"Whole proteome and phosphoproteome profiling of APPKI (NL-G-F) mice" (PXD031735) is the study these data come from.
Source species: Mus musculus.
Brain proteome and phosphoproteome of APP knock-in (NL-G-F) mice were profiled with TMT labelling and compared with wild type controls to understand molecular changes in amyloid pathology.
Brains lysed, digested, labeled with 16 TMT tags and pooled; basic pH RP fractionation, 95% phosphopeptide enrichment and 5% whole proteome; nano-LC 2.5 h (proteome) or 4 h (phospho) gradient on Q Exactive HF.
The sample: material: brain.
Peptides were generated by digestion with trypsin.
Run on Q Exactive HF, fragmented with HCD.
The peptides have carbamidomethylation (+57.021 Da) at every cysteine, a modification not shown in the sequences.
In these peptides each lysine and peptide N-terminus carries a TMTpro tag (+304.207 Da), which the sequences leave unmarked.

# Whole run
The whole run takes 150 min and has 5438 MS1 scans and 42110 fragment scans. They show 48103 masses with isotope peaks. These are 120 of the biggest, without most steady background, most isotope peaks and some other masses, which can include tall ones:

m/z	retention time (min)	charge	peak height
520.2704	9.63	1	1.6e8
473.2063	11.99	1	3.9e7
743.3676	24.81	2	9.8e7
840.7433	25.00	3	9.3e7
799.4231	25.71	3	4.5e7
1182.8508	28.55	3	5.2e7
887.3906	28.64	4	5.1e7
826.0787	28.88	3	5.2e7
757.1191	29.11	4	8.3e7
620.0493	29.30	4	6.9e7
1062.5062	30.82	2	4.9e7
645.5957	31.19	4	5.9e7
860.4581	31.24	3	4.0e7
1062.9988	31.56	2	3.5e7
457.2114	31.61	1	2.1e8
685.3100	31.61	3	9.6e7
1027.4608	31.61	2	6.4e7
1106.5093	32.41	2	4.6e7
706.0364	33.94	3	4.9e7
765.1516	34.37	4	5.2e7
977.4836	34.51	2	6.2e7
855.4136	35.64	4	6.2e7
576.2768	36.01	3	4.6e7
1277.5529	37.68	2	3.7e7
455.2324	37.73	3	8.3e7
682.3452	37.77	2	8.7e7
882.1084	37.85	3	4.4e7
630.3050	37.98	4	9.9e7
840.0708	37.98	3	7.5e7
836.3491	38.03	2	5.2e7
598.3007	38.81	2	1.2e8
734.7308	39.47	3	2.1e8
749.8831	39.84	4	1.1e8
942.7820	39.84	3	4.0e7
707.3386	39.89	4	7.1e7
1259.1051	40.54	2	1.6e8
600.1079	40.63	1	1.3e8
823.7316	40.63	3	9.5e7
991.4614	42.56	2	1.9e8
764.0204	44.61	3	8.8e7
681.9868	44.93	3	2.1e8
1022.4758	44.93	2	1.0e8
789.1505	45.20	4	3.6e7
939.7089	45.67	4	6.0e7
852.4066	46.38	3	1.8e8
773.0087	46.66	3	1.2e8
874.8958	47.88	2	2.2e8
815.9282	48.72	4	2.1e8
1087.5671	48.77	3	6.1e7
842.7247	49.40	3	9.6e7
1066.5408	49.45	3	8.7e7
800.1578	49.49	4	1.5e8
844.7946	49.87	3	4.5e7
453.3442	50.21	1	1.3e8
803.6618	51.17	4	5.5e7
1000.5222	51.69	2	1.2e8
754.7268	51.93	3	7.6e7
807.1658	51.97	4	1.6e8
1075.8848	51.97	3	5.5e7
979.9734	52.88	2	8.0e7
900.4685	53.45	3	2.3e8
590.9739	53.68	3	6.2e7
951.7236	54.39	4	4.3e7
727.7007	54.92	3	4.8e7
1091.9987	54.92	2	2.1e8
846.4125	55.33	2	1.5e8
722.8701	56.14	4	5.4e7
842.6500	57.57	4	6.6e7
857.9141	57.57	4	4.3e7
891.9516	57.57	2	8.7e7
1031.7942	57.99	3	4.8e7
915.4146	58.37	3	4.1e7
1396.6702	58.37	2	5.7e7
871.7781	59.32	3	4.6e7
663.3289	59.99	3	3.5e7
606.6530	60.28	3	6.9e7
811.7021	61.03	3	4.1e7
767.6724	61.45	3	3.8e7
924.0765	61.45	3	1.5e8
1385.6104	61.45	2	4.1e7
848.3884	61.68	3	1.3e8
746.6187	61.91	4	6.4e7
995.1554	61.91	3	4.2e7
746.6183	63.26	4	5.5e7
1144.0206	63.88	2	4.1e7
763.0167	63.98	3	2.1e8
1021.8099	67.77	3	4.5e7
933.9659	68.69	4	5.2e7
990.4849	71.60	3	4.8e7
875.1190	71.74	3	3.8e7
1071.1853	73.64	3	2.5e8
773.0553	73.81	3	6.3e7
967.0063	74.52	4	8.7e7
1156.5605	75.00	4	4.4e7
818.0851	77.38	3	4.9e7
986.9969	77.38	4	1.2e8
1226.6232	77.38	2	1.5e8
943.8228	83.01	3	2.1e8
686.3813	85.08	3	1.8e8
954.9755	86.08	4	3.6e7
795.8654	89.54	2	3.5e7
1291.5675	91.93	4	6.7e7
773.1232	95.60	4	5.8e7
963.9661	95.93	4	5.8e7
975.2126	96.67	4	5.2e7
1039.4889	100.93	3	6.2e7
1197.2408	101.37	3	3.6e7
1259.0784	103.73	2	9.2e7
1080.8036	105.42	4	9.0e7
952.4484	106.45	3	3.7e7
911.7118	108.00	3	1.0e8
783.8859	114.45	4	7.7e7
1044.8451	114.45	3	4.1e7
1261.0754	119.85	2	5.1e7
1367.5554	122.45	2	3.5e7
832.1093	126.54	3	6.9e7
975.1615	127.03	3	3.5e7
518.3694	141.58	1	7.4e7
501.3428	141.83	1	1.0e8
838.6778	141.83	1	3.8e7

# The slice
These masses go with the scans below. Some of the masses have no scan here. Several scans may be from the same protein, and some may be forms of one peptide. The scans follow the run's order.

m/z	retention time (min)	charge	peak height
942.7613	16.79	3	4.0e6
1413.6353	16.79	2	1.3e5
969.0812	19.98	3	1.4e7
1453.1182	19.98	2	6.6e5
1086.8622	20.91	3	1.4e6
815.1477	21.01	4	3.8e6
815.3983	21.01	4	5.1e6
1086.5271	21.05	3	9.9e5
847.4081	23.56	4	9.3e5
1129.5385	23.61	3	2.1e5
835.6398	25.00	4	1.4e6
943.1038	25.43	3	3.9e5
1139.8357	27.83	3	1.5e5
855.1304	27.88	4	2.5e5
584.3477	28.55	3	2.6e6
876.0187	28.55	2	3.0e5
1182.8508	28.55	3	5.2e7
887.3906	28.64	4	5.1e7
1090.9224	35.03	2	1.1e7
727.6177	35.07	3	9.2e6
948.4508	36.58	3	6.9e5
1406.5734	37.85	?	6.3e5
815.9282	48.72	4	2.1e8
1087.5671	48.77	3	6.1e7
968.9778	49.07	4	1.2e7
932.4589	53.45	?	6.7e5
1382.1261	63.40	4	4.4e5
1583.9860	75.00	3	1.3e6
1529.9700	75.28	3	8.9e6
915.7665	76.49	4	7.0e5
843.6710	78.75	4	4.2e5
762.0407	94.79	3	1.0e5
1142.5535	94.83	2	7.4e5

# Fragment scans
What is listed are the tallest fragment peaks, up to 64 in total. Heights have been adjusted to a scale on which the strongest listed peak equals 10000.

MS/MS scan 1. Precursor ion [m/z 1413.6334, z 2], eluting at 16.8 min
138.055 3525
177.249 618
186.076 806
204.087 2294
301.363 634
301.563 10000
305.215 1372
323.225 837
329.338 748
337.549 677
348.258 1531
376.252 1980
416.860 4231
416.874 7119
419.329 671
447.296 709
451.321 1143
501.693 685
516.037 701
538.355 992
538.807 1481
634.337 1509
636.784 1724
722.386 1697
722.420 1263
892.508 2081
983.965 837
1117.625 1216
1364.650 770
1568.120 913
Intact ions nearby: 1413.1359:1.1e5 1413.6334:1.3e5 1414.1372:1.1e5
Plausible peptides:
1) AEEEGGSEEEGSDRS[+79.9663]PQESK with an M+1 precursor | 0.85
Fragment annotation:
- whole tag, 305.22
- a1, 348.26
- b1, 376.25
- y1, 451.32
- y2, 538.36
- b3, 634.34
- y5, 892.51
- y7-H3PO4, 1117.63

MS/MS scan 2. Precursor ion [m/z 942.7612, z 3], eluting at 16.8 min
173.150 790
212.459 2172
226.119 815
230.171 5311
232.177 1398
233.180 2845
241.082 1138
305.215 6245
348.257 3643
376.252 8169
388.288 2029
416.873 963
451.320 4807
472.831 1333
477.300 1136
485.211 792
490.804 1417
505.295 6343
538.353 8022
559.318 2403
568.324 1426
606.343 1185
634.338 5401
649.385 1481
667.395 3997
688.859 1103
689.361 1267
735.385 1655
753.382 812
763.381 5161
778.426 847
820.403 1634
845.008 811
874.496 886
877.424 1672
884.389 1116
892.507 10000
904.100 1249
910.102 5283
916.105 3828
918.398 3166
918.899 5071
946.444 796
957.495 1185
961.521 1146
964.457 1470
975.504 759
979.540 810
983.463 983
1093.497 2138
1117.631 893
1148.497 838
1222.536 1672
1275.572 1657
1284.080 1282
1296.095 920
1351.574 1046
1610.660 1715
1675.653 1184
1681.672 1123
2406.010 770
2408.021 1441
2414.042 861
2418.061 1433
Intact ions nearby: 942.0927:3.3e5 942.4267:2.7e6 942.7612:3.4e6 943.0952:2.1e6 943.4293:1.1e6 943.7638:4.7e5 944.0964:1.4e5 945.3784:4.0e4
Plausible peptides:
1) AEEEGGSEEEGSDRS[+79.9663]PQESK with an M+1 precursor | 0.98
Fragment annotation:
- internal PQ, 226.12
- whole tag, 305.22
- a1, 348.26
- b1, 376.25
- y1, 451.32
- a2, 477.30
- b2, 505.30
- y2, 538.35
- y7-H3PO4(2+), 559.32
- a3, 606.34
- b3, 634.34
- y3-H2O, 649.39
- y3, 667.40
- y10-H3PO4(2+), 688.86
- y10-H3PO4(2+) iso1, 689.36
- a4, 735.39
- y11-H3PO4(2+), 753.38
- b4, 763.38
- y4-NH3, 778.43
- b5, 820.40
- y5-H2O, 874.50
- b6, 877.42
- y5, 892.51
- b15-H3PO4(2+), 918.40
- b15-H3PO4(2+) iso1, 918.90
- b7-H2O, 946.44
- y6-H3PO4, 961.52
- b7, 964.46
- b8, 1093.50
- y7-H3PO4, 1117.63
- b9, 1222.54
- b10, 1351.57
- b13, 1610.66

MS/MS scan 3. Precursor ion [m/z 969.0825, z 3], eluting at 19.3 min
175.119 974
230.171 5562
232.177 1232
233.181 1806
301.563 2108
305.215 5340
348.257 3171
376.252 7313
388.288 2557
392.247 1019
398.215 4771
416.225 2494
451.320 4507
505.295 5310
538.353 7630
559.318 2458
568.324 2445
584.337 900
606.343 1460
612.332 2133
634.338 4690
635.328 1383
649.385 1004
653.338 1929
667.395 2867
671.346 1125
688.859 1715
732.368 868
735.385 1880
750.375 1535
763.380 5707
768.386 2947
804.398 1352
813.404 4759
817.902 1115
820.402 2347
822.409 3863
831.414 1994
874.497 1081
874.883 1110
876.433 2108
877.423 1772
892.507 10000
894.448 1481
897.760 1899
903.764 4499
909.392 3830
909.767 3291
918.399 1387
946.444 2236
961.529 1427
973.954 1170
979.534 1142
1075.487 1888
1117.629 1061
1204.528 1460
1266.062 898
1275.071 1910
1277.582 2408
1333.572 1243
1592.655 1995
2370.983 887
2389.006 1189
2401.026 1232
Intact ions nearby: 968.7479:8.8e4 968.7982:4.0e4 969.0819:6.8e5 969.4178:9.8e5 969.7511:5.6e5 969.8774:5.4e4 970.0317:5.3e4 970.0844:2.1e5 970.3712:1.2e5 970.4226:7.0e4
Plausible peptides:
1) AEEEGGS[+79.9663]EEEGSDRS[+79.9663]PQESK | 0.99
Fragment annotation:
- whole tag, 305.22
- a1, 348.26
- b1, 376.25
- y1, 451.32
- b2, 505.30
- y2, 538.35
- y7-H3PO4(2+), 559.32
- a3, 606.34
- b3, 634.34
- y3-H2O, 649.39
- y3, 667.40
- y10-H3PO4(2+), 688.86
- a4, 735.39
- b4, 763.38
- y12-H3PO4(2+), 817.90
- b5, 820.40
- y5-H2O, 874.50
- b14-H3PO4(2+), 874.88
- b6, 877.42
- y5, 892.51
- b7-H3PO4, 946.44
- y6-H3PO4, 961.53
- b8-H3PO4, 1075.49
- y7-H3PO4, 1117.63
- b9-H3PO4, 1204.53
- b10-H3PO4, 1333.57
- b13-H3PO4, 1592.66

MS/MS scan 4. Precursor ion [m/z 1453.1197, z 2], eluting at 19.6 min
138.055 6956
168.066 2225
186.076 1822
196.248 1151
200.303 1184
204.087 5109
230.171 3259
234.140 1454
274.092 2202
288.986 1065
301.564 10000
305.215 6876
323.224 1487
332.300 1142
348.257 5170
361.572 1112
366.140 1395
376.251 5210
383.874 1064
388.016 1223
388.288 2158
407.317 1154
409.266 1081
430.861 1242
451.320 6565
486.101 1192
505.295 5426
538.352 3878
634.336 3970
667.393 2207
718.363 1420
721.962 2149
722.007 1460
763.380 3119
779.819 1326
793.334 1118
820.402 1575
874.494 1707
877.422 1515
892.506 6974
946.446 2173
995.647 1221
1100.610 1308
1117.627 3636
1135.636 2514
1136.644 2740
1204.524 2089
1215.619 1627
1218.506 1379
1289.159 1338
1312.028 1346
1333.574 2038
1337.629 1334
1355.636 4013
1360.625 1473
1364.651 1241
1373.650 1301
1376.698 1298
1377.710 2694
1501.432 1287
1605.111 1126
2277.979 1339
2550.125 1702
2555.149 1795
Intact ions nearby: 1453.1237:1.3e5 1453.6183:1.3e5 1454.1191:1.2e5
Same neutral mass as scan 3, at another charge and at about the same time. The peaks in common include that scan's b3, b4, b5, b6, y1, y2, y3 and y5.
Plausible peptides:
1) AEEEGGS[+79.9663]EEEGSDRS[+79.9663]PQESK | 0.98
Fragment annotation:
- whole tag, 305.22
- a1, 348.26
- b1, 376.25
- y1, 451.32
- b2, 505.30
- y2, 538.35
- b3, 634.34
- y3, 667.39
- b4, 763.38
- b5, 820.40
- y5-H2O, 874.49
- b6, 877.42
- y5, 892.51
- b7-H3PO4, 946.45
- y7-H3PO4, 1117.63
- b9-H3PO4, 1204.52
- b10-H3PO4, 1333.57
- y10-H3PO4, 1376.70

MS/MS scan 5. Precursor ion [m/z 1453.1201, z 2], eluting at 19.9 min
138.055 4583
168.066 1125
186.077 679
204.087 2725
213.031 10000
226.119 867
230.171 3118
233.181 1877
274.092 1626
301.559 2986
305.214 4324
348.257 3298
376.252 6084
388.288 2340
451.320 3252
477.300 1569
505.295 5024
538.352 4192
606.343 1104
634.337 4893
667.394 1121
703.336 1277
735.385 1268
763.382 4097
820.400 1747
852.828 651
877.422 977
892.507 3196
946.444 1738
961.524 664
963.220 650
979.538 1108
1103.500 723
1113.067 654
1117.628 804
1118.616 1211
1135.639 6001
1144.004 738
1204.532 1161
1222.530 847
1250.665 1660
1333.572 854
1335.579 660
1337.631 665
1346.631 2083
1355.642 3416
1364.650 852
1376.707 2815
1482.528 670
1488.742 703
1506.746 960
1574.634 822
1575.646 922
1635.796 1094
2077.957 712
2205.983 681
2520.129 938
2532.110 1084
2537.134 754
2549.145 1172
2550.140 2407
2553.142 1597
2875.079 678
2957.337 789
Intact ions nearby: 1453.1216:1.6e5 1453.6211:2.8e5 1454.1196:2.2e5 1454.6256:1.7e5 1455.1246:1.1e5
Same neutral mass as scan 3, at another charge. A modification may sit on another residue here, which would move the fragments between the two sites. The peaks in common include that scan's b3, b4, b5, b6, y1, y2, y3 and y5.
Plausible peptides:
1) AEEEGGS[+79.9663]EEEGS[+79.9663]DRSPQESK | 0.99
Fragment annotation:
- internal PQ, 226.12
- whole tag, 305.21
- a1, 348.26
- b1, 376.25
- y1, 451.32
- a2, 477.30
- b2, 505.30
- y2, 538.35
- a3, 606.34
- b3, 634.34
- y3, 667.39
- a4, 735.39
- b4, 763.38
- b5, 820.40
- b6, 877.42
- y5, 892.51
- b7-H3PO4, 946.44
- y6-H2O, 961.52
- y6, 979.54
- y7-H2O, 1117.63
- y7-NH3, 1118.62
- y7, 1135.64
- b9-H3PO4, 1204.53
- y8, 1250.67
- b10-H3PO4, 1333.57
- y10-H3PO4, 1376.71

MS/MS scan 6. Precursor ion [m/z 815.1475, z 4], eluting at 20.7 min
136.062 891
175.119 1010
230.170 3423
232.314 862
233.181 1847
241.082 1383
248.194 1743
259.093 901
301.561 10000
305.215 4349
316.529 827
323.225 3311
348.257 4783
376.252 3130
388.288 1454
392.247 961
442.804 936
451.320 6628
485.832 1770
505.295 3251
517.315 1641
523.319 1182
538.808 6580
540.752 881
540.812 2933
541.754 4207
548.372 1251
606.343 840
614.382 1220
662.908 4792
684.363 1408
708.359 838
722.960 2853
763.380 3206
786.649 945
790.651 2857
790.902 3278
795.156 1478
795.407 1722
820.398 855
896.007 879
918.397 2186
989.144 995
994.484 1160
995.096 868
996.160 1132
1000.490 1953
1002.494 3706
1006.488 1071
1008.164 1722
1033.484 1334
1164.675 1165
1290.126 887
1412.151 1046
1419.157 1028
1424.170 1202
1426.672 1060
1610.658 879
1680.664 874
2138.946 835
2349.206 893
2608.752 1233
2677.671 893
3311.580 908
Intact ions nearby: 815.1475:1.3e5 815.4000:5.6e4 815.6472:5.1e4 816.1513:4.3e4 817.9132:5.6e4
Against scan 3, this peptide measures about 352.34 Da heavier. Recurring here: scan 3's b1, b2, b4, b5 and y1.
Plausible peptides:
1) AEEEGGSEEEGSDRS[+79.9663]PQESKK | 0.85
Fragment annotation:
- whole tag, 305.22
- a1, 348.26
- b1, 376.25
- y1, 451.32
- y3(2+), 485.83
- b2, 505.30
- a3, 606.34
- y5(2+), 614.38
- y6(2+), 662.91
- b4, 763.38
- p-H3PO4(4+), 790.65
- p-H3PO4(4+) iso1, 790.90
- b5, 820.40
- b15-H3PO4(2+), 918.40
- b13, 1610.66

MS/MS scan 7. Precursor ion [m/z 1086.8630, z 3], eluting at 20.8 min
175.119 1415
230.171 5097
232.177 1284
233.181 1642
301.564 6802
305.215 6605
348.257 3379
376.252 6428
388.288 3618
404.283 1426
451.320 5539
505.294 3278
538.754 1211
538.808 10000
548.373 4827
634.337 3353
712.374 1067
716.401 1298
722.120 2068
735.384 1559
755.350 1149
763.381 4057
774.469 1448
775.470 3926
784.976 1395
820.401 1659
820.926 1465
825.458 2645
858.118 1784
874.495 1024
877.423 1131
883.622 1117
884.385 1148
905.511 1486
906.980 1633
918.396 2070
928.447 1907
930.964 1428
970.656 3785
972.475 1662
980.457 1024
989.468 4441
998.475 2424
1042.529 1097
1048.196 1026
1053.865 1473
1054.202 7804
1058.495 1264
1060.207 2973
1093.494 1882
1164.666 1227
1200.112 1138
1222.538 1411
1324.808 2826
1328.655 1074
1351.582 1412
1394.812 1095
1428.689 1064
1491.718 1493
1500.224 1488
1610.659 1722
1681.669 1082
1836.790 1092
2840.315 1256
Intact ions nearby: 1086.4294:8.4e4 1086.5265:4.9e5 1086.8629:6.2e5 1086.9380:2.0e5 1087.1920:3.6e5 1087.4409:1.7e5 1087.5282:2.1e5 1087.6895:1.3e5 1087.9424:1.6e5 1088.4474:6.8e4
Plausible peptides:
1) AEEEGGSEEEGSDRS[+79.9663]PQESKK with an M+1 precursor | 0.99
Fragment annotation:
- whole tag, 305.22
- a1, 348.26
- b1, 376.25
- y1, 451.32
- b2, 505.29
- b3, 634.34
- a4, 735.38
- b4, 763.38
- y8-H3PO4(2+), 775.47
- b5, 820.40
- internal PQESK, 874.50
- b6, 877.42
- y2, 883.62
- b15-H3PO4(2+), 918.40
- y3, 970.66
- p-H3PO4(3+), 1053.87
- p-H3PO4(3+) iso1, 1054.20
- b8, 1093.49
- b9, 1222.54
- y6, 1324.81
- b10, 1351.58
- b13, 1610.66

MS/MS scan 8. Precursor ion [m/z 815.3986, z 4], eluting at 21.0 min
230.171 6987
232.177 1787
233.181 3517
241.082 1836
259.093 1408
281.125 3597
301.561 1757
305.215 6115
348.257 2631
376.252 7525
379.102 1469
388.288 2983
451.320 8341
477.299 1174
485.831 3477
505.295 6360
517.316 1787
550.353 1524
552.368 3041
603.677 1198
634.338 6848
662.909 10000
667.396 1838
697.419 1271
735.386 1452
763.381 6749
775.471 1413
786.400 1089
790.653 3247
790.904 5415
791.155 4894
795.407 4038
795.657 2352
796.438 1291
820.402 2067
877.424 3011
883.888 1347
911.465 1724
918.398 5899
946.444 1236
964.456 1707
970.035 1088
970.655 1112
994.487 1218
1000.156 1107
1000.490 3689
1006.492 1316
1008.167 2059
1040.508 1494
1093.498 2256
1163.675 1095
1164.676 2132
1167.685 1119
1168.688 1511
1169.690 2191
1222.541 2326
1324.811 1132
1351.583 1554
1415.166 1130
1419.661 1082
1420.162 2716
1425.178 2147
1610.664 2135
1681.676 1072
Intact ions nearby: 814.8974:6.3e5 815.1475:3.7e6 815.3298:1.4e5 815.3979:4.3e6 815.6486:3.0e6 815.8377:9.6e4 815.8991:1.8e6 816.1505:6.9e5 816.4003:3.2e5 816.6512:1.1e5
Plausible peptides:
1) AEEEGGSEEEGSDRS[+79.9663]PQESKK with an M+1 precursor | 0.99
Fragment annotation:
- internal EE-H2O, 241.08
- internal EE, 259.09
- whole tag, 305.22
- a1, 348.26
- b1, 376.25
- y1, 451.32
- a2, 477.30
- y3(2+), 485.83
- b2, 505.30
- y4(2+), 550.35
- b3, 634.34
- y6(2+), 662.91
- y7-H3PO4(2+), 697.42
- a4, 735.39
- b4, 763.38
- y8-H3PO4(2+), 775.47
- p-H3PO4(4+), 790.65
- p-H3PO4(4+) iso1, 790.90
- p-H3PO4(4+) iso2, 791.16
- b5, 820.40
- b6, 877.42
- b14(2+), 883.89
- b15-H3PO4(2+), 918.40
- b7-H2O, 946.44
- b7, 964.46
- y3, 970.66
- b8, 1093.50
- b9, 1222.54
- y6, 1324.81
- b10, 1351.58
- b13, 1610.66

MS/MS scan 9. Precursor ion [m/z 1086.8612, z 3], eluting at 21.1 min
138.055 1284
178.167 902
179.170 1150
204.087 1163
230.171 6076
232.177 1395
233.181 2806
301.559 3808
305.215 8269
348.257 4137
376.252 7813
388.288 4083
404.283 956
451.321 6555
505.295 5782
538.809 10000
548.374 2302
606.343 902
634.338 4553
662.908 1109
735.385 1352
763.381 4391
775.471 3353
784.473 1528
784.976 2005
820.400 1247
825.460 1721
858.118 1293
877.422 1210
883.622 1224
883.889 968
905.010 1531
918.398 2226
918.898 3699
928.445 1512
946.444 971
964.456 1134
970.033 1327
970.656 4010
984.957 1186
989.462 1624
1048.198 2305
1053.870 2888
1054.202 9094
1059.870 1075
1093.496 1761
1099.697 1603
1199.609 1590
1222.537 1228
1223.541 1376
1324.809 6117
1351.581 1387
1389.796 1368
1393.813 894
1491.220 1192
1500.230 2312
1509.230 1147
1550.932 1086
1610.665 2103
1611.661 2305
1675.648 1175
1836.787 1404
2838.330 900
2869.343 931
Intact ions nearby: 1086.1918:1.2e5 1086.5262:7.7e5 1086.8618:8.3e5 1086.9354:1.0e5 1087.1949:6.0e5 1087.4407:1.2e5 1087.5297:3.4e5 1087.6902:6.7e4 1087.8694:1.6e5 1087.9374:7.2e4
Plausible peptides:
1) AEEEGGSEEEGSDRS[+79.9663]PQESKK with an M+1 precursor | 0.99
Fragment annotation:
- whole tag, 305.22
- a1, 348.26
- b1, 376.25
- y1, 451.32
- b2, 505.30
- a3, 606.34
- b3, 634.34
- y6(2+), 662.91
- a4, 735.39
- b4, 763.38
- y8-H3PO4(2+), 775.47
- b5, 820.40
- b6, 877.42
- y2, 883.62
- b14(2+), 883.89
- y11-H3PO4(2+), 905.01
- b15-H3PO4(2+), 918.40
- b15-H3PO4(2+) iso1, 918.90
- b7-H2O, 946.44
- b7, 964.46
- y3, 970.66
- p-H3PO4(3+), 1053.87
- p-H3PO4(3+) iso1, 1054.20
- b8, 1093.50
- y4, 1099.70
- b9, 1222.54
- b9 iso1, 1223.54
- y6, 1324.81
- b10, 1351.58
- b13, 1610.67
- b13 iso1, 1611.66

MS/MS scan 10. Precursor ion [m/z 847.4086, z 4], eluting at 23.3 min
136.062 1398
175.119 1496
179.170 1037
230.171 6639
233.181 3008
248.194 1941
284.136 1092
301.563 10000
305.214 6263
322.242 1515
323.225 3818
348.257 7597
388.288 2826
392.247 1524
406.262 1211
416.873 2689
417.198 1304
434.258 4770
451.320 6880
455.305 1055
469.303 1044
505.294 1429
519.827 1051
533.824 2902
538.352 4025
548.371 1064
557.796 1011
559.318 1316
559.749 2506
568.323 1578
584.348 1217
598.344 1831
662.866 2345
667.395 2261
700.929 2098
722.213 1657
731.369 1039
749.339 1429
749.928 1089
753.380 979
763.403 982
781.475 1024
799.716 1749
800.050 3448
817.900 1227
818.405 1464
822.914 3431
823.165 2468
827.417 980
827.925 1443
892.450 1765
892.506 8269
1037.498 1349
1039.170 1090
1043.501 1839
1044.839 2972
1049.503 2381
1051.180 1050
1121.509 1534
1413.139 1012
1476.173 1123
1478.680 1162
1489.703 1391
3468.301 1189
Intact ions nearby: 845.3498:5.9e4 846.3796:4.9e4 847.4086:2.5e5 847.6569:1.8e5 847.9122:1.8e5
Against scan 3, this peptide measures about 481.38 Da heavier. The peaks in common include scan 3's y1, y2, y3 and y5.
Plausible peptides:
1) EKAEEEGGSEEEGSDRS[+79.9663]PQESK | 0.85
2) EKAEEEGGSEEEGS[+79.9663]DRSPQESK | 0.15
Positional isomers that this scan does not fully resolve.
Fragment annotation (top candidate):
- whole tag, 305.21
- a1, 406.26
- b1, 434.26
- y1, 451.32
- b3(2+), 469.30
- b4(2+), 533.82
- y2, 538.35
- y7-H3PO4(2+), 559.32
- b5(2+), 598.34
- b6(2+), 662.87
- y3, 667.40
- y11-H3PO4(2+), 753.38
- b9(2+), 763.40
- y12-H3PO4(2+), 817.90
- y12-H3PO4(2+) iso1, 818.41
- p-H3PO4(4+), 822.91
- p-H3PO4(4+) iso1, 823.17
- b10(2+), 827.93
- b11(2+), 892.45
- y5, 892.51

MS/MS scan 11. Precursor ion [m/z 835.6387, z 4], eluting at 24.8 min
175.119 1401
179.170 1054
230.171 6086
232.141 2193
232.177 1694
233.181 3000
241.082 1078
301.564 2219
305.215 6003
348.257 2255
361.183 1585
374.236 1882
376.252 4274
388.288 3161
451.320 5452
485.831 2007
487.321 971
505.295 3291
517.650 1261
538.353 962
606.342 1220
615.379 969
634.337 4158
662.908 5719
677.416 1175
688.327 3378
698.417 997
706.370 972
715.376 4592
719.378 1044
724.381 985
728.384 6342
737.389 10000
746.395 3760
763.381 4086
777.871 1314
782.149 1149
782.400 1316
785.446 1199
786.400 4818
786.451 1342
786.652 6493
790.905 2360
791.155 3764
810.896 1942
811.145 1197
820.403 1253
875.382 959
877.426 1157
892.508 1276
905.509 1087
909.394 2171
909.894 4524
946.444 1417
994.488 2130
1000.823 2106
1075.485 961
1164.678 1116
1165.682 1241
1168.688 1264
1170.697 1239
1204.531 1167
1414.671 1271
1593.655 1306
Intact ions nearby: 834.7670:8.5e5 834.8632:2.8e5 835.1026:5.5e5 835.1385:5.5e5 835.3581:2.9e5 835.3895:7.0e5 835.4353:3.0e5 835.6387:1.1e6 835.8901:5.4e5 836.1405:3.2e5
Plausible peptides:
1) AEEEGGS[+79.9663]EEEGSDRS[+79.9663]PQESKK with an M+2 precursor | 0.75
2) AEEEGGSEEEGS[+79.9663]DRS[+79.9663]PQESKK with an M+2 precursor | 0.10
3) AEEEGGS[+79.9663]EEEGS[+79.9663]DRSPQESKK with an M+2 precursor | 0.10
Positional isomers that this scan does not fully resolve.
Fragment annotation (top candidate):
- whole tag, 305.22
- a1, 348.26
- b1, 376.25
- y1, 451.32
- y3(2+), 485.83
- b2, 505.30
- a3, 606.34
- b3, 634.34
- y6(2+), 662.91
- b4, 763.38
- b5, 820.40
- b6, 877.43
- b7-H3PO4, 946.44
- b8-H3PO4, 1075.49
- b9-H3PO4, 1204.53

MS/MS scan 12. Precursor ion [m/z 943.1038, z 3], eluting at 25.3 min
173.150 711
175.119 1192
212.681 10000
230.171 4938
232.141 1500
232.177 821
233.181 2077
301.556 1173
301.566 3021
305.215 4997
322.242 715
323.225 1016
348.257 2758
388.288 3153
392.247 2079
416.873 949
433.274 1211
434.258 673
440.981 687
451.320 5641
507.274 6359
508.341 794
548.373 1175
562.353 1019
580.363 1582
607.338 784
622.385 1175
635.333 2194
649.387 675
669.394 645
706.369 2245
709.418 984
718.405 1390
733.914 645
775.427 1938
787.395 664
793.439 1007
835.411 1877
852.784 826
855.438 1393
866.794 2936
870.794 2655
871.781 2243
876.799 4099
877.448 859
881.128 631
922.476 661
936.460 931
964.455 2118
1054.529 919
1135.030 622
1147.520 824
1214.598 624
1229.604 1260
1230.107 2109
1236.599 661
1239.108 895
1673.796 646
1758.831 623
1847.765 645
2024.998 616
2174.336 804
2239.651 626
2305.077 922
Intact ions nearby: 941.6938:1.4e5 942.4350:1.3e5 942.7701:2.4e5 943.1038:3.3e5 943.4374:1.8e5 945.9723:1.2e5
Plausible peptides:
1) SDQAEEGGS[+79.9663]EKEGSS[+79.9663]EK with an M+1 precursor | 0.85
2) SDQAEEGGS[+79.9663]EKEGS[+79.9663]SEK with an M+1 precursor | 0.15
Positional isomers that this scan does not fully resolve.
Fragment annotation (top candidate):
- whole tag, 305.22
- b1, 392.25
- y1, 451.32
- b2, 507.27
- y2-H2O, 562.35
- y2, 580.36
- a3, 607.34
- b3, 635.33
- y3-H3PO4, 649.39
- b4, 706.37
- y5-H3PO4, 793.44
- b5, 835.41
- y6-H3PO4, 922.48
- a6, 936.46
- b6, 964.46
- b9-H3PO4, 1147.52

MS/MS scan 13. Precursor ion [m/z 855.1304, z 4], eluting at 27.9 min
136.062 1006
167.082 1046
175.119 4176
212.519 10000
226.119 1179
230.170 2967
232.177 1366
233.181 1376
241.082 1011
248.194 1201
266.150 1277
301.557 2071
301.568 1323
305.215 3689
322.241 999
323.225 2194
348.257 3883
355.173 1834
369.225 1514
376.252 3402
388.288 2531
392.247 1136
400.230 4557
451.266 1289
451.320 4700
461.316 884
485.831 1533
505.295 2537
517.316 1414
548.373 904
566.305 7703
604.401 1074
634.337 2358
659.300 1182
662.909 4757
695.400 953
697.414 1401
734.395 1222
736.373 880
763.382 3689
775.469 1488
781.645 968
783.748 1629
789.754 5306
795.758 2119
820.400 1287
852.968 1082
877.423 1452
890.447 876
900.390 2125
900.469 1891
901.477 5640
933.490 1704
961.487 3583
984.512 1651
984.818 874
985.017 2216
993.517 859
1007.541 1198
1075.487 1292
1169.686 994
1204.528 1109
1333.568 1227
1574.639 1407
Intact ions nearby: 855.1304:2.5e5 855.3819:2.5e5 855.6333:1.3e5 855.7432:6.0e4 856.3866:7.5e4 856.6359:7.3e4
Against scan 6, this peptide measures about 159.93 Da heavier. The peaks in common include that scan's b1, b2, b4, b5, y1, y3(2+) and y6(2+).
Plausible peptides:
1) AEEEGGS[+79.9663]EEEGS[+79.9663]DRS[+79.9663]PQESKK | 0.95
Fragment annotation:
- whole tag, 305.22
- a1, 348.26
- b1, 376.25
- y1, 451.32
- y3(2+), 485.83
- b2, 505.30
- b3, 634.34
- y6(2+), 662.91
- y7-H3PO4(2+), 697.41
- b4, 763.38
- y8-H3PO4(2+), 775.47
- b5, 820.40
- b6, 877.42
- b8-H3PO4, 1075.49
- b9-H3PO4, 1204.53
- b10-H3PO4, 1333.57

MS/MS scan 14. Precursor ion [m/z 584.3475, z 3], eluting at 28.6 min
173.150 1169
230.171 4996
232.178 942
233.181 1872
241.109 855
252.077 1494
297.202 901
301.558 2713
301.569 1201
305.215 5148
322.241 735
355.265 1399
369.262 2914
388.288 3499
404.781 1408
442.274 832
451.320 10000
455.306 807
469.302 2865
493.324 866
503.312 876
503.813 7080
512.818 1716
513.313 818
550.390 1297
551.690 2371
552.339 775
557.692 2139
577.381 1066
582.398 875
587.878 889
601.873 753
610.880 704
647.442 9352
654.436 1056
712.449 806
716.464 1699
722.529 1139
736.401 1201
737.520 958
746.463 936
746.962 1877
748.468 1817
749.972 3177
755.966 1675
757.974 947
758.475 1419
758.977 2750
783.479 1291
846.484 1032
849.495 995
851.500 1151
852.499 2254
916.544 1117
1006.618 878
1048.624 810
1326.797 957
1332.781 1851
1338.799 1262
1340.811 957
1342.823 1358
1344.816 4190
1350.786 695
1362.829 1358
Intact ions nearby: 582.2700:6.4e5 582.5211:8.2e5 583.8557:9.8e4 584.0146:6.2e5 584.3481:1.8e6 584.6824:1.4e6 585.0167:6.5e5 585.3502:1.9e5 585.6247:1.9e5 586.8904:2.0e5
Plausible peptides:
1) KAES[+79.9663]PVK | 0.99
Fragment annotation:
- whole tag, 305.22
- b1(2+), 369.26
- b2(2+), 404.78
- y1, 451.32
- b3(2+), 469.30
- b4-H3PO4(2+), 503.81
- y2, 550.39
- p-H3PO4(3+), 551.69
- b5-H3PO4(2+), 552.34
- b6-H3PO4(2+), 601.87
- y3, 647.44
- y4-H3PO4, 716.46
- b1, 737.52
- y6-H3PO4, 916.54
- b4-H3PO4, 1006.62

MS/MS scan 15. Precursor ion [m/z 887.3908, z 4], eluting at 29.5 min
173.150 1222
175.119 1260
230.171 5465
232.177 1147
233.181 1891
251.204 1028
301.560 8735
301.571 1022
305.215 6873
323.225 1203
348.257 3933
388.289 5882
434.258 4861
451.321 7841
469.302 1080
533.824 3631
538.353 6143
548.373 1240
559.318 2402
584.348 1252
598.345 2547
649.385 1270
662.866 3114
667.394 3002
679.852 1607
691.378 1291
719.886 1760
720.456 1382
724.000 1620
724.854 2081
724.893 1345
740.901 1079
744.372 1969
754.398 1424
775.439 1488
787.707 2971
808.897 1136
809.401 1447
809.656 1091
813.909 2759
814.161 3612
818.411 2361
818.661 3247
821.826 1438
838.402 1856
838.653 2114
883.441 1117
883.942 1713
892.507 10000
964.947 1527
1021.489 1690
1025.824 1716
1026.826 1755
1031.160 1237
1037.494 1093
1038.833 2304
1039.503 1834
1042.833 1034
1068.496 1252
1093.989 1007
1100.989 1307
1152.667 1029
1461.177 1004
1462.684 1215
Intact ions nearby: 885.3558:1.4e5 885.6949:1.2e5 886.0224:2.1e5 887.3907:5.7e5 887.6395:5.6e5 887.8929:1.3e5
Against scan 10, the neutral mass is about 159.93 Da heavier. Shared peaks include scan 10's b3(2+), b4(2+), b5(2+), b6(2+), y1, y2, y3 and y5.
Plausible peptides:
1) EKAEEEGGS[+79.9663]EEEGS[+79.9663]DRS[+79.9663]PQESK | 0.98
Fragment annotation:
- whole tag, 305.22
- b1, 434.26
- y1, 451.32
- b3(2+), 469.30
- b4(2+), 533.82
- y2, 538.35
- y7-H3PO4(2+), 559.32
- b5(2+), 598.35
- y3-H2O, 649.39
- b6(2+), 662.87
- y3, 667.39
- b7(2+), 691.38
- b8(2+), 719.89
- b9-H3PO4(2+), 754.40
- b11-H3PO4(2+), 883.44
- b11-H3PO4(2+) iso1, 883.94
- y5, 892.51

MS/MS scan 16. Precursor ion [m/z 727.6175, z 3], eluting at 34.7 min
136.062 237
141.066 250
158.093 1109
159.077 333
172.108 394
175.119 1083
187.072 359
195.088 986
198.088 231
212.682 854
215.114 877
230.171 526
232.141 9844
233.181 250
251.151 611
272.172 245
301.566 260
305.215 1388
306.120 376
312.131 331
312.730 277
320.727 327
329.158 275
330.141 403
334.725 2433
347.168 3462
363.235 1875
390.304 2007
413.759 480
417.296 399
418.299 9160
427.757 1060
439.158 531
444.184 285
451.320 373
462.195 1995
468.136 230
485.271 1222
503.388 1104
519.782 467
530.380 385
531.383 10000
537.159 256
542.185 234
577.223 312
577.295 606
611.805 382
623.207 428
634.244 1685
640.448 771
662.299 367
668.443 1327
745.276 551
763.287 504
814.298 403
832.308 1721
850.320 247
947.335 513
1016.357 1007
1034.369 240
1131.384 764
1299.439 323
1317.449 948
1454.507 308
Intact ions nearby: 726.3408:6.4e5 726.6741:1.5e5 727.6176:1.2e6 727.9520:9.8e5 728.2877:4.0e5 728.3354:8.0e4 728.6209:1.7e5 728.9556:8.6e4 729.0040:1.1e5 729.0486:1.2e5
Plausible peptides:
1) LIHGEDS[+79.9663]DS[+79.9663]EGDDDGR | 0.99
Fragment annotation:
- y1-NH3, 158.09
- internal GE-CO, 159.08
- y1, 175.12
- internal GE, 187.07
- internal HG, 195.09
- y2-NH3, 215.11
- y2, 232.14
- internal IH, 251.15
- whole tag, 305.22
- y3-H2O, 329.16
- y3-NH3, 330.14
- b3(2+), 334.73
- y3, 347.17
- b4(2+), 363.24
- a1, 390.30
- b1, 418.30
- b5(2+), 427.76
- internal HGED, 439.16
- y4-H2O, 444.18
- y4, 462.20
- b6(2+), 485.27
- a2, 503.39
- b7-H3PO4(2+), 519.78
- b2, 531.38
- y5, 577.22
- b8-H3PO4(2+), 577.30
- y6, 634.24
- a3, 640.45
- b3, 668.44
- y7-H2O, 745.28
- y7, 763.29
- y8-H3PO4, 832.31
- y9-H3PO4, 947.34

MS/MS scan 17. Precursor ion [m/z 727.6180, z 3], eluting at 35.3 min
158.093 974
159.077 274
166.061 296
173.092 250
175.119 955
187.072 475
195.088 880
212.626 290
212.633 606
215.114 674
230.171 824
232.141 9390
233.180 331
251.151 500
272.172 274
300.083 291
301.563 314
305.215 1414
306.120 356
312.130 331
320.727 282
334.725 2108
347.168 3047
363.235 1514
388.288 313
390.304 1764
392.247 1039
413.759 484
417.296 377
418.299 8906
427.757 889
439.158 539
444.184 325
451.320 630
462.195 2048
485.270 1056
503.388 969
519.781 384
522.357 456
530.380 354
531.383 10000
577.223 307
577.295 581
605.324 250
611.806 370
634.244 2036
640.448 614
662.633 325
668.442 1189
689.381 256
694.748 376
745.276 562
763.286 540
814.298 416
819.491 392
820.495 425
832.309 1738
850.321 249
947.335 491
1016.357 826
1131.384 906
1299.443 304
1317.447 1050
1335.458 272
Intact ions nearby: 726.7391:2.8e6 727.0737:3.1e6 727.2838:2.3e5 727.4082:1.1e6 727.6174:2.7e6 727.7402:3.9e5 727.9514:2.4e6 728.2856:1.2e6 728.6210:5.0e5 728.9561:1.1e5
Same precursor as scan 16. Recurring here: that scan's b6(2+), y1, y2, y3, y4, y5, y6 and y7.
Plausible peptides:
1) LIHGEDS[+79.9663]DS[+79.9663]EGDDDGR | 0.99
Fragment annotation:
- y1-NH3, 158.09
- internal GE-CO, 159.08
- y1, 175.12
- internal GE, 187.07
- internal HG, 195.09
- y2-NH3, 215.11
- y2, 232.14
- internal IH, 251.15
- whole tag, 305.22
- b3(2+), 334.73
- y3, 347.17
- b4(2+), 363.24
- a1, 390.30
- b1, 418.30
- b5(2+), 427.76
- internal HGED, 439.16
- y4-H2O, 444.18
- y4, 462.20
- b6(2+), 485.27
- a2, 503.39
- b7-H3PO4(2+), 519.78
- b2, 531.38
- y5, 577.22
- b8-H3PO4(2+), 577.30
- y6, 634.24
- a3, 640.45
- b3, 668.44
- y7-H2O, 745.28
- y7, 763.29
- y8-H3PO4, 832.31
- y9-H3PO4, 947.34

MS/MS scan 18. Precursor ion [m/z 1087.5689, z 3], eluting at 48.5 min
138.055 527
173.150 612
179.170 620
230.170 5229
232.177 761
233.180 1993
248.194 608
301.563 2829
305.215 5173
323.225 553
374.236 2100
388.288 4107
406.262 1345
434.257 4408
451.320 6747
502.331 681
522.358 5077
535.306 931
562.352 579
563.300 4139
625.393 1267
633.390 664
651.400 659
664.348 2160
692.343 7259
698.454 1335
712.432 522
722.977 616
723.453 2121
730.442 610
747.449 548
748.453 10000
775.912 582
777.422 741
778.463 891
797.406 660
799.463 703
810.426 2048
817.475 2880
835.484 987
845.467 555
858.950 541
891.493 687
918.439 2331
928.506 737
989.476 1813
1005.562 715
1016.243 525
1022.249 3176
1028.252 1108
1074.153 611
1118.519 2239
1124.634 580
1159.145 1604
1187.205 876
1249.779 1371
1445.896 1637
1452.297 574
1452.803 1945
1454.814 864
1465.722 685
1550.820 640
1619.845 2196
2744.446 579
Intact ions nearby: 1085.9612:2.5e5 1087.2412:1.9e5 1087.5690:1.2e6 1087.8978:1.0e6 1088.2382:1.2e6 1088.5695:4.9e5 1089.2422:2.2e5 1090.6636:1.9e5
Plausible peptides:
1) EEEPEAEKS[+79.9663]PVKS[+79.9663]PEAK | 0.99
Fragment annotation:
- whole tag, 305.22
- a1, 406.26
- b1, 434.26
- y1, 451.32
- y2, 522.36
- a2, 535.31
- internal EK, 562.35
- b2, 563.30
- y6-H3PO4(2+), 625.39
- y3-H2O, 633.39
- y3, 651.40
- a3, 664.35
- b3, 692.34
- y8-H3PO4(2+), 723.45
- y4-H2O, 730.44
- y4, 748.45
- b8(2+), 775.91
- b9-H3PO4(2+), 810.43
- y5-H3PO4, 817.48
- b10-H3PO4(2+), 858.95
- b5, 918.44
- b6, 989.48
- b7, 1118.52
- b12-H3PO4(2+), 1124.63
- y6-H3PO4, 1249.78
- y8-H3PO4, 1445.90
- b8, 1550.82
- b9-H3PO4, 1619.85

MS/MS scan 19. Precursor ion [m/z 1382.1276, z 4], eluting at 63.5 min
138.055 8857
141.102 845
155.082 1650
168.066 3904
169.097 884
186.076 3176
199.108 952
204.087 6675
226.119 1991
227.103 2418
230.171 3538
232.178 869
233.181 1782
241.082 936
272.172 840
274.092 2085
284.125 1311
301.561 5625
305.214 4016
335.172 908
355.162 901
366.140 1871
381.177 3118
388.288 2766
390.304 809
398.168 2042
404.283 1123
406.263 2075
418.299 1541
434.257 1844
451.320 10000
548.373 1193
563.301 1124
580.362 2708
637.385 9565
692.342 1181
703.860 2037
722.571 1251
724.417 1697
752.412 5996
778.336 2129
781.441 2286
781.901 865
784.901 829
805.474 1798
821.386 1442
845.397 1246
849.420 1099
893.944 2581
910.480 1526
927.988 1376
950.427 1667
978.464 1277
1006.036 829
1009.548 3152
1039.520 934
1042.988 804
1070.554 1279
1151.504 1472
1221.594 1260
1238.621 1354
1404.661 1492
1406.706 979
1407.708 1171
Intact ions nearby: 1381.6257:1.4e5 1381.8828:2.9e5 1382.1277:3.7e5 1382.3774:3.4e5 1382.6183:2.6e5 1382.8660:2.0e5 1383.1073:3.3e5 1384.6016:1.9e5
Plausible peptides:
1) EEEEEGEKEEEEEGQEEEEEEDEGVKS[+79.9663]DQAEEGGSEK | 0.90
Fragment annotation:
- whole tag, 305.21
- a1, 406.26
- b1, 434.26
- y1, 451.32
- b2, 563.30
- y2, 580.36
- b3, 692.34
- y4, 724.42
- y5, 781.44
- b8(2+), 784.90
- b4, 821.39
- b9(2+), 849.42
- y6, 910.48
- y12-H3PO4(2+), 927.99
- b5, 950.43
- b11(2+), 978.46
- y14-H3PO4(2+), 1006.04
- y7, 1039.52
- b12(2+), 1042.99
- y15-H3PO4(2+), 1070.55
- y9-NH3, 1221.59
- y9, 1238.62

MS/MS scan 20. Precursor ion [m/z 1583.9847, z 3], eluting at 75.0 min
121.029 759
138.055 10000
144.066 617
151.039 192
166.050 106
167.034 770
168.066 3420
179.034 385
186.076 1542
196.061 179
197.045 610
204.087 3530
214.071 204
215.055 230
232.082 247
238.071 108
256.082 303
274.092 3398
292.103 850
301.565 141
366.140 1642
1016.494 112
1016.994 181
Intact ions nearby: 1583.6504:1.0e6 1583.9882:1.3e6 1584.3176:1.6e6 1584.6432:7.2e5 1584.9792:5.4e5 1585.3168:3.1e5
Plausible peptides: no peptide assigned

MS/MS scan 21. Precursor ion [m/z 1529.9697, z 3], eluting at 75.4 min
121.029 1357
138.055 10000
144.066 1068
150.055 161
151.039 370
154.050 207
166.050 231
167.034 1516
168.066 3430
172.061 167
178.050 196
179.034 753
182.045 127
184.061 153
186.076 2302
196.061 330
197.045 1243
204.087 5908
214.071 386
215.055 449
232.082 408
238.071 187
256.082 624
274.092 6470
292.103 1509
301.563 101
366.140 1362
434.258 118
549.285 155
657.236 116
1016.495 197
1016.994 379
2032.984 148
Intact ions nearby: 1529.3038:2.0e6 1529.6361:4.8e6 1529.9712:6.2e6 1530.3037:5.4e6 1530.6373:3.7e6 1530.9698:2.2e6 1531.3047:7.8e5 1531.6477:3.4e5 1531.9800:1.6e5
Plausible peptides: not identified

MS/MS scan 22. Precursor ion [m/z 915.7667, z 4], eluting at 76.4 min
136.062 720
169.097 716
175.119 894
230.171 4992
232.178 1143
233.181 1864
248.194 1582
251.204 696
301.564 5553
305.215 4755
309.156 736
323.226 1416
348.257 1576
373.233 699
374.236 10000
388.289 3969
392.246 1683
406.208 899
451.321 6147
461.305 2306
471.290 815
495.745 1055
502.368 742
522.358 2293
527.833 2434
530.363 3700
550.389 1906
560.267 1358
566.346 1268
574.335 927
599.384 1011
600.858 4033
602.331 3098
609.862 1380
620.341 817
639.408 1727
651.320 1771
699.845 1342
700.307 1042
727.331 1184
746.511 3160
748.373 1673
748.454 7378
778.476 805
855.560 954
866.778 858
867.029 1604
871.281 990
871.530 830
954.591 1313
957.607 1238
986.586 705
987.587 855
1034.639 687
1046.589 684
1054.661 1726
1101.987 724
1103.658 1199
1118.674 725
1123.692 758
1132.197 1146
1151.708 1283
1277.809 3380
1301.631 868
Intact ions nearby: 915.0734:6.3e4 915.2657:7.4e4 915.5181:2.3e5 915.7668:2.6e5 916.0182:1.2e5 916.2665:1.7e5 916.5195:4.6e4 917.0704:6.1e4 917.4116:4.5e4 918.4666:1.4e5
Plausible peptides:
1) S[+79.9663]PMPKS[+79.9663]PVEEVKPKPEAK with an M+1 precursor | 0.99
Fragment annotation:
- whole tag, 305.22
- y1, 451.32
- b2-H3PO4, 471.29
- y2, 522.36
- b5-H3PO4(2+), 566.35
- b3-H3PO4, 602.33
- y6(2+), 639.41
- b3, 700.31
- y4, 748.45
- y7(2+), 855.56
- internal PVEEVK, 986.59
- internal PVEEVK iso1, 987.59
- y12-NH3(2+), 1123.69
- y12(2+), 1132.20
- y6, 1277.81

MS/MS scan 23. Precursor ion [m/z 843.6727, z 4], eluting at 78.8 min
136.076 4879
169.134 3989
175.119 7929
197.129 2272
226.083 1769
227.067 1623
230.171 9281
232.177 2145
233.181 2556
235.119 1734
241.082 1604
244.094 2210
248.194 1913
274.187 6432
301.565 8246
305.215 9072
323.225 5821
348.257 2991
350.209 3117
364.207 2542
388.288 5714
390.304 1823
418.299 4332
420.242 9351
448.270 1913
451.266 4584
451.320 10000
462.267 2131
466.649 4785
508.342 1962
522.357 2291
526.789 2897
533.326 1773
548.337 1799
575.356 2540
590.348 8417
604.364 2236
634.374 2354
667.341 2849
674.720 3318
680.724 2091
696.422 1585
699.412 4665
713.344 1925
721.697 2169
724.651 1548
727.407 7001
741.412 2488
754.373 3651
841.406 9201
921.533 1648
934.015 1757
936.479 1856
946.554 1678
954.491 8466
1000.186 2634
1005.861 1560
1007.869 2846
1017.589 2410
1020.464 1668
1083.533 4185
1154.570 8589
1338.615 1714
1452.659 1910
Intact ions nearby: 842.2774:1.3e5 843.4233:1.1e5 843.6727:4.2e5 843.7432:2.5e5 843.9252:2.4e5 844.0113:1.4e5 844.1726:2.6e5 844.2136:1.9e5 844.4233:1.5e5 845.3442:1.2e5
Plausible peptides:
1) LKKDS[+79.9663]QENS[+79.9663]DAELSSSEYIR | 0.99
Fragment annotation:
- imm Y, 136.08
- y1, 175.12
- whole tag, 305.22
- a1, 390.30
- b1, 418.30
- y3, 451.27
- b4(3+), 466.65
- y5, 667.34
- y6, 754.37
- y7, 841.41
- y8-H2O, 936.48
- y8, 954.49
- y9, 1083.53
- y10, 1154.57
- y12-H3PO4, 1338.62
- y13-H3PO4, 1452.66

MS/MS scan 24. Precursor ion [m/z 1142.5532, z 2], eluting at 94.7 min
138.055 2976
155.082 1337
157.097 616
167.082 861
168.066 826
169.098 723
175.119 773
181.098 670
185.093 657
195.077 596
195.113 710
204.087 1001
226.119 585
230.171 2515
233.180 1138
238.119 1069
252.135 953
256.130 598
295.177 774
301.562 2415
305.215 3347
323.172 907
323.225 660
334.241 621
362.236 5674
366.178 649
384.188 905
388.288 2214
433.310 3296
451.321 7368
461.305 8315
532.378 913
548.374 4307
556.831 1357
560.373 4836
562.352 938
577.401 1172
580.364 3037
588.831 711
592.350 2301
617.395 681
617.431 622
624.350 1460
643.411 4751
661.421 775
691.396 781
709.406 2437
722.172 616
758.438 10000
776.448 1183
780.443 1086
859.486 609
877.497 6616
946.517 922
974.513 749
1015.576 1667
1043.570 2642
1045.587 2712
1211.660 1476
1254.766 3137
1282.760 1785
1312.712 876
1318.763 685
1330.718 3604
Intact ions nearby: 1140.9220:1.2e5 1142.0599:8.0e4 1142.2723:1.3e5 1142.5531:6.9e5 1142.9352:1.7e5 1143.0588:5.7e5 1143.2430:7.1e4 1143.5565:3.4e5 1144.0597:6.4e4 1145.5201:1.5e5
Plausible peptides:
1) GVVT[+79.9663]N[+0.9840]GLDVS[+79.9663]PAEEK | 0.90
Fragment annotation:
- internal PA, 169.10
- whole tag, 305.22
- a1, 334.24
- b1, 362.24
- a2, 433.31
- y1, 451.32
- b2, 461.31
- a3, 532.38
- b3, 560.37
- y2-H2O, 562.35
- y2, 580.36
- b4-H3PO4, 643.41
- y3-H2O, 691.40
- y3, 709.41
- b5-H3PO4, 758.44
- y4, 780.44
- y5-H2O, 859.49
- y5, 877.50
- y6-H3PO4, 946.52
- b8-H3PO4, 1043.57
- y7-H3PO4, 1045.59
- y10-H3PO4, 1330.72

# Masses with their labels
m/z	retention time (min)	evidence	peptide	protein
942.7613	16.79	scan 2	AEEEGGSEEEGSDRS[+79.9663]PQESK with an M+1 precursor	Nefm
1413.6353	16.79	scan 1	AEEEGGSEEEGSDRS[+79.9663]PQESK with an M+1 precursor	Nefm
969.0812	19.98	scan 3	AEEEGGS[+79.9663]EEEGSDRS[+79.9663]PQESK	Nefm
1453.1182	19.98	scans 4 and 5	AEEEGGS[+79.9663]EEEGS[+79.9663]DRSPQESK	Nefm
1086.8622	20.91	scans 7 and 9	AEEEGGSEEEGSDRS[+79.9663]PQESKK with an M+1 precursor	Nefm
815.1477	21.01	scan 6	AEEEGGSEEEGSDRS[+79.9663]PQESKK	Nefm
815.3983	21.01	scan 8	AEEEGGSEEEGSDRS[+79.9663]PQESKK with an M+1 precursor	Nefm
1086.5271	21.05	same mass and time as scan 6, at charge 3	AEEEGGSEEEGSDRS[+79.9663]PQESKK	Nefm
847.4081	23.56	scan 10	EKAEEEGGSEEEGSDRS[+79.9663]PQESK (site uncertain)	Nefm
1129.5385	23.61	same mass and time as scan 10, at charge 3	EKAEEEGGSEEEGSDRS[+79.9663]PQESK (site uncertain)	Nefm
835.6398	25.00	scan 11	AEEEGGS[+79.9663]EEEGSDRS[+79.9663]PQESKK with an M+2 precursor (site uncertain)	Nefm
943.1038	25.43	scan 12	SDQAEEGGS[+79.9663]EKEGSS[+79.9663]EK with an M+1 precursor (site uncertain)	Nefm
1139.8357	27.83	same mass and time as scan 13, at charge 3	AEEEGGS[+79.9663]EEEGS[+79.9663]DRS[+79.9663]PQESKK	Nefm
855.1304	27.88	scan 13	AEEEGGS[+79.9663]EEEGS[+79.9663]DRS[+79.9663]PQESKK	Nefm
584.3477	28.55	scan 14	KAES[+79.9663]PVK	Nefm
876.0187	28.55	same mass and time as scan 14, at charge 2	KAES[+79.9663]PVK	Nefm
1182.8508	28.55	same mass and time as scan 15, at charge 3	EKAEEEGGS[+79.9663]EEEGS[+79.9663]DRS[+79.9663]PQESK	Nefm
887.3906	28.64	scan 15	EKAEEEGGS[+79.9663]EEEGS[+79.9663]DRS[+79.9663]PQESK	Nefm
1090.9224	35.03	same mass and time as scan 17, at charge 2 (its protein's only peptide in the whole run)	LIHGEDS[+79.9663]DS[+79.9663]EGDDDGR	Ube2o (rests on one peptide)
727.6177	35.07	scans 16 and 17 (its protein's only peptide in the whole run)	LIHGEDS[+79.9663]DS[+79.9663]EGDDDGR	Ube2o (rests on one peptide)
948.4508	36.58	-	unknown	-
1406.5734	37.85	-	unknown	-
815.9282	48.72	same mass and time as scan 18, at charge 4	EEEPEAEKS[+79.9663]PVKS[+79.9663]PEAK	Nefm
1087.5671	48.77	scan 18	EEEPEAEKS[+79.9663]PVKS[+79.9663]PEAK	Nefm
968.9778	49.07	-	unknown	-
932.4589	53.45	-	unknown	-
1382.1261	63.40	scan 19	EEEEEGEKEEEEEGQEEEEEEDEGVKS[+79.9663]DQAEEGGSEK	Nefm
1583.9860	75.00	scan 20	unknown	-
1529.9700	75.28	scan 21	unknown	-
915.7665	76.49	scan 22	S[+79.9663]PMPKS[+79.9663]PVEEVKPKPEAK with an M+1 precursor	Nefm
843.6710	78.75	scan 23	LKKDS[+79.9663]QENS[+79.9663]DAELSSSEYIR	Champ1
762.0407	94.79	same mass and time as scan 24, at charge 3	GVVT[+79.9663]N[+0.9840]GLDVS[+79.9663]PAEEK	Nefm
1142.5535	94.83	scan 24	GVVT[+79.9663]N[+0.9840]GLDVS[+79.9663]PAEEK	Nefm

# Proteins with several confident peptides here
- Scans 1, 2, 3, 4, 5, 6, 7, 8, 9, 10, 11, 12, 13, 14, 15, 18, 19, 22 and 24: 9 peptides of Neurofilament medium polypeptide (Nefm, P08553). These scans cover residues 494-553, 605-622, 666-672, 707-729 and 760-774 of its 848 residues.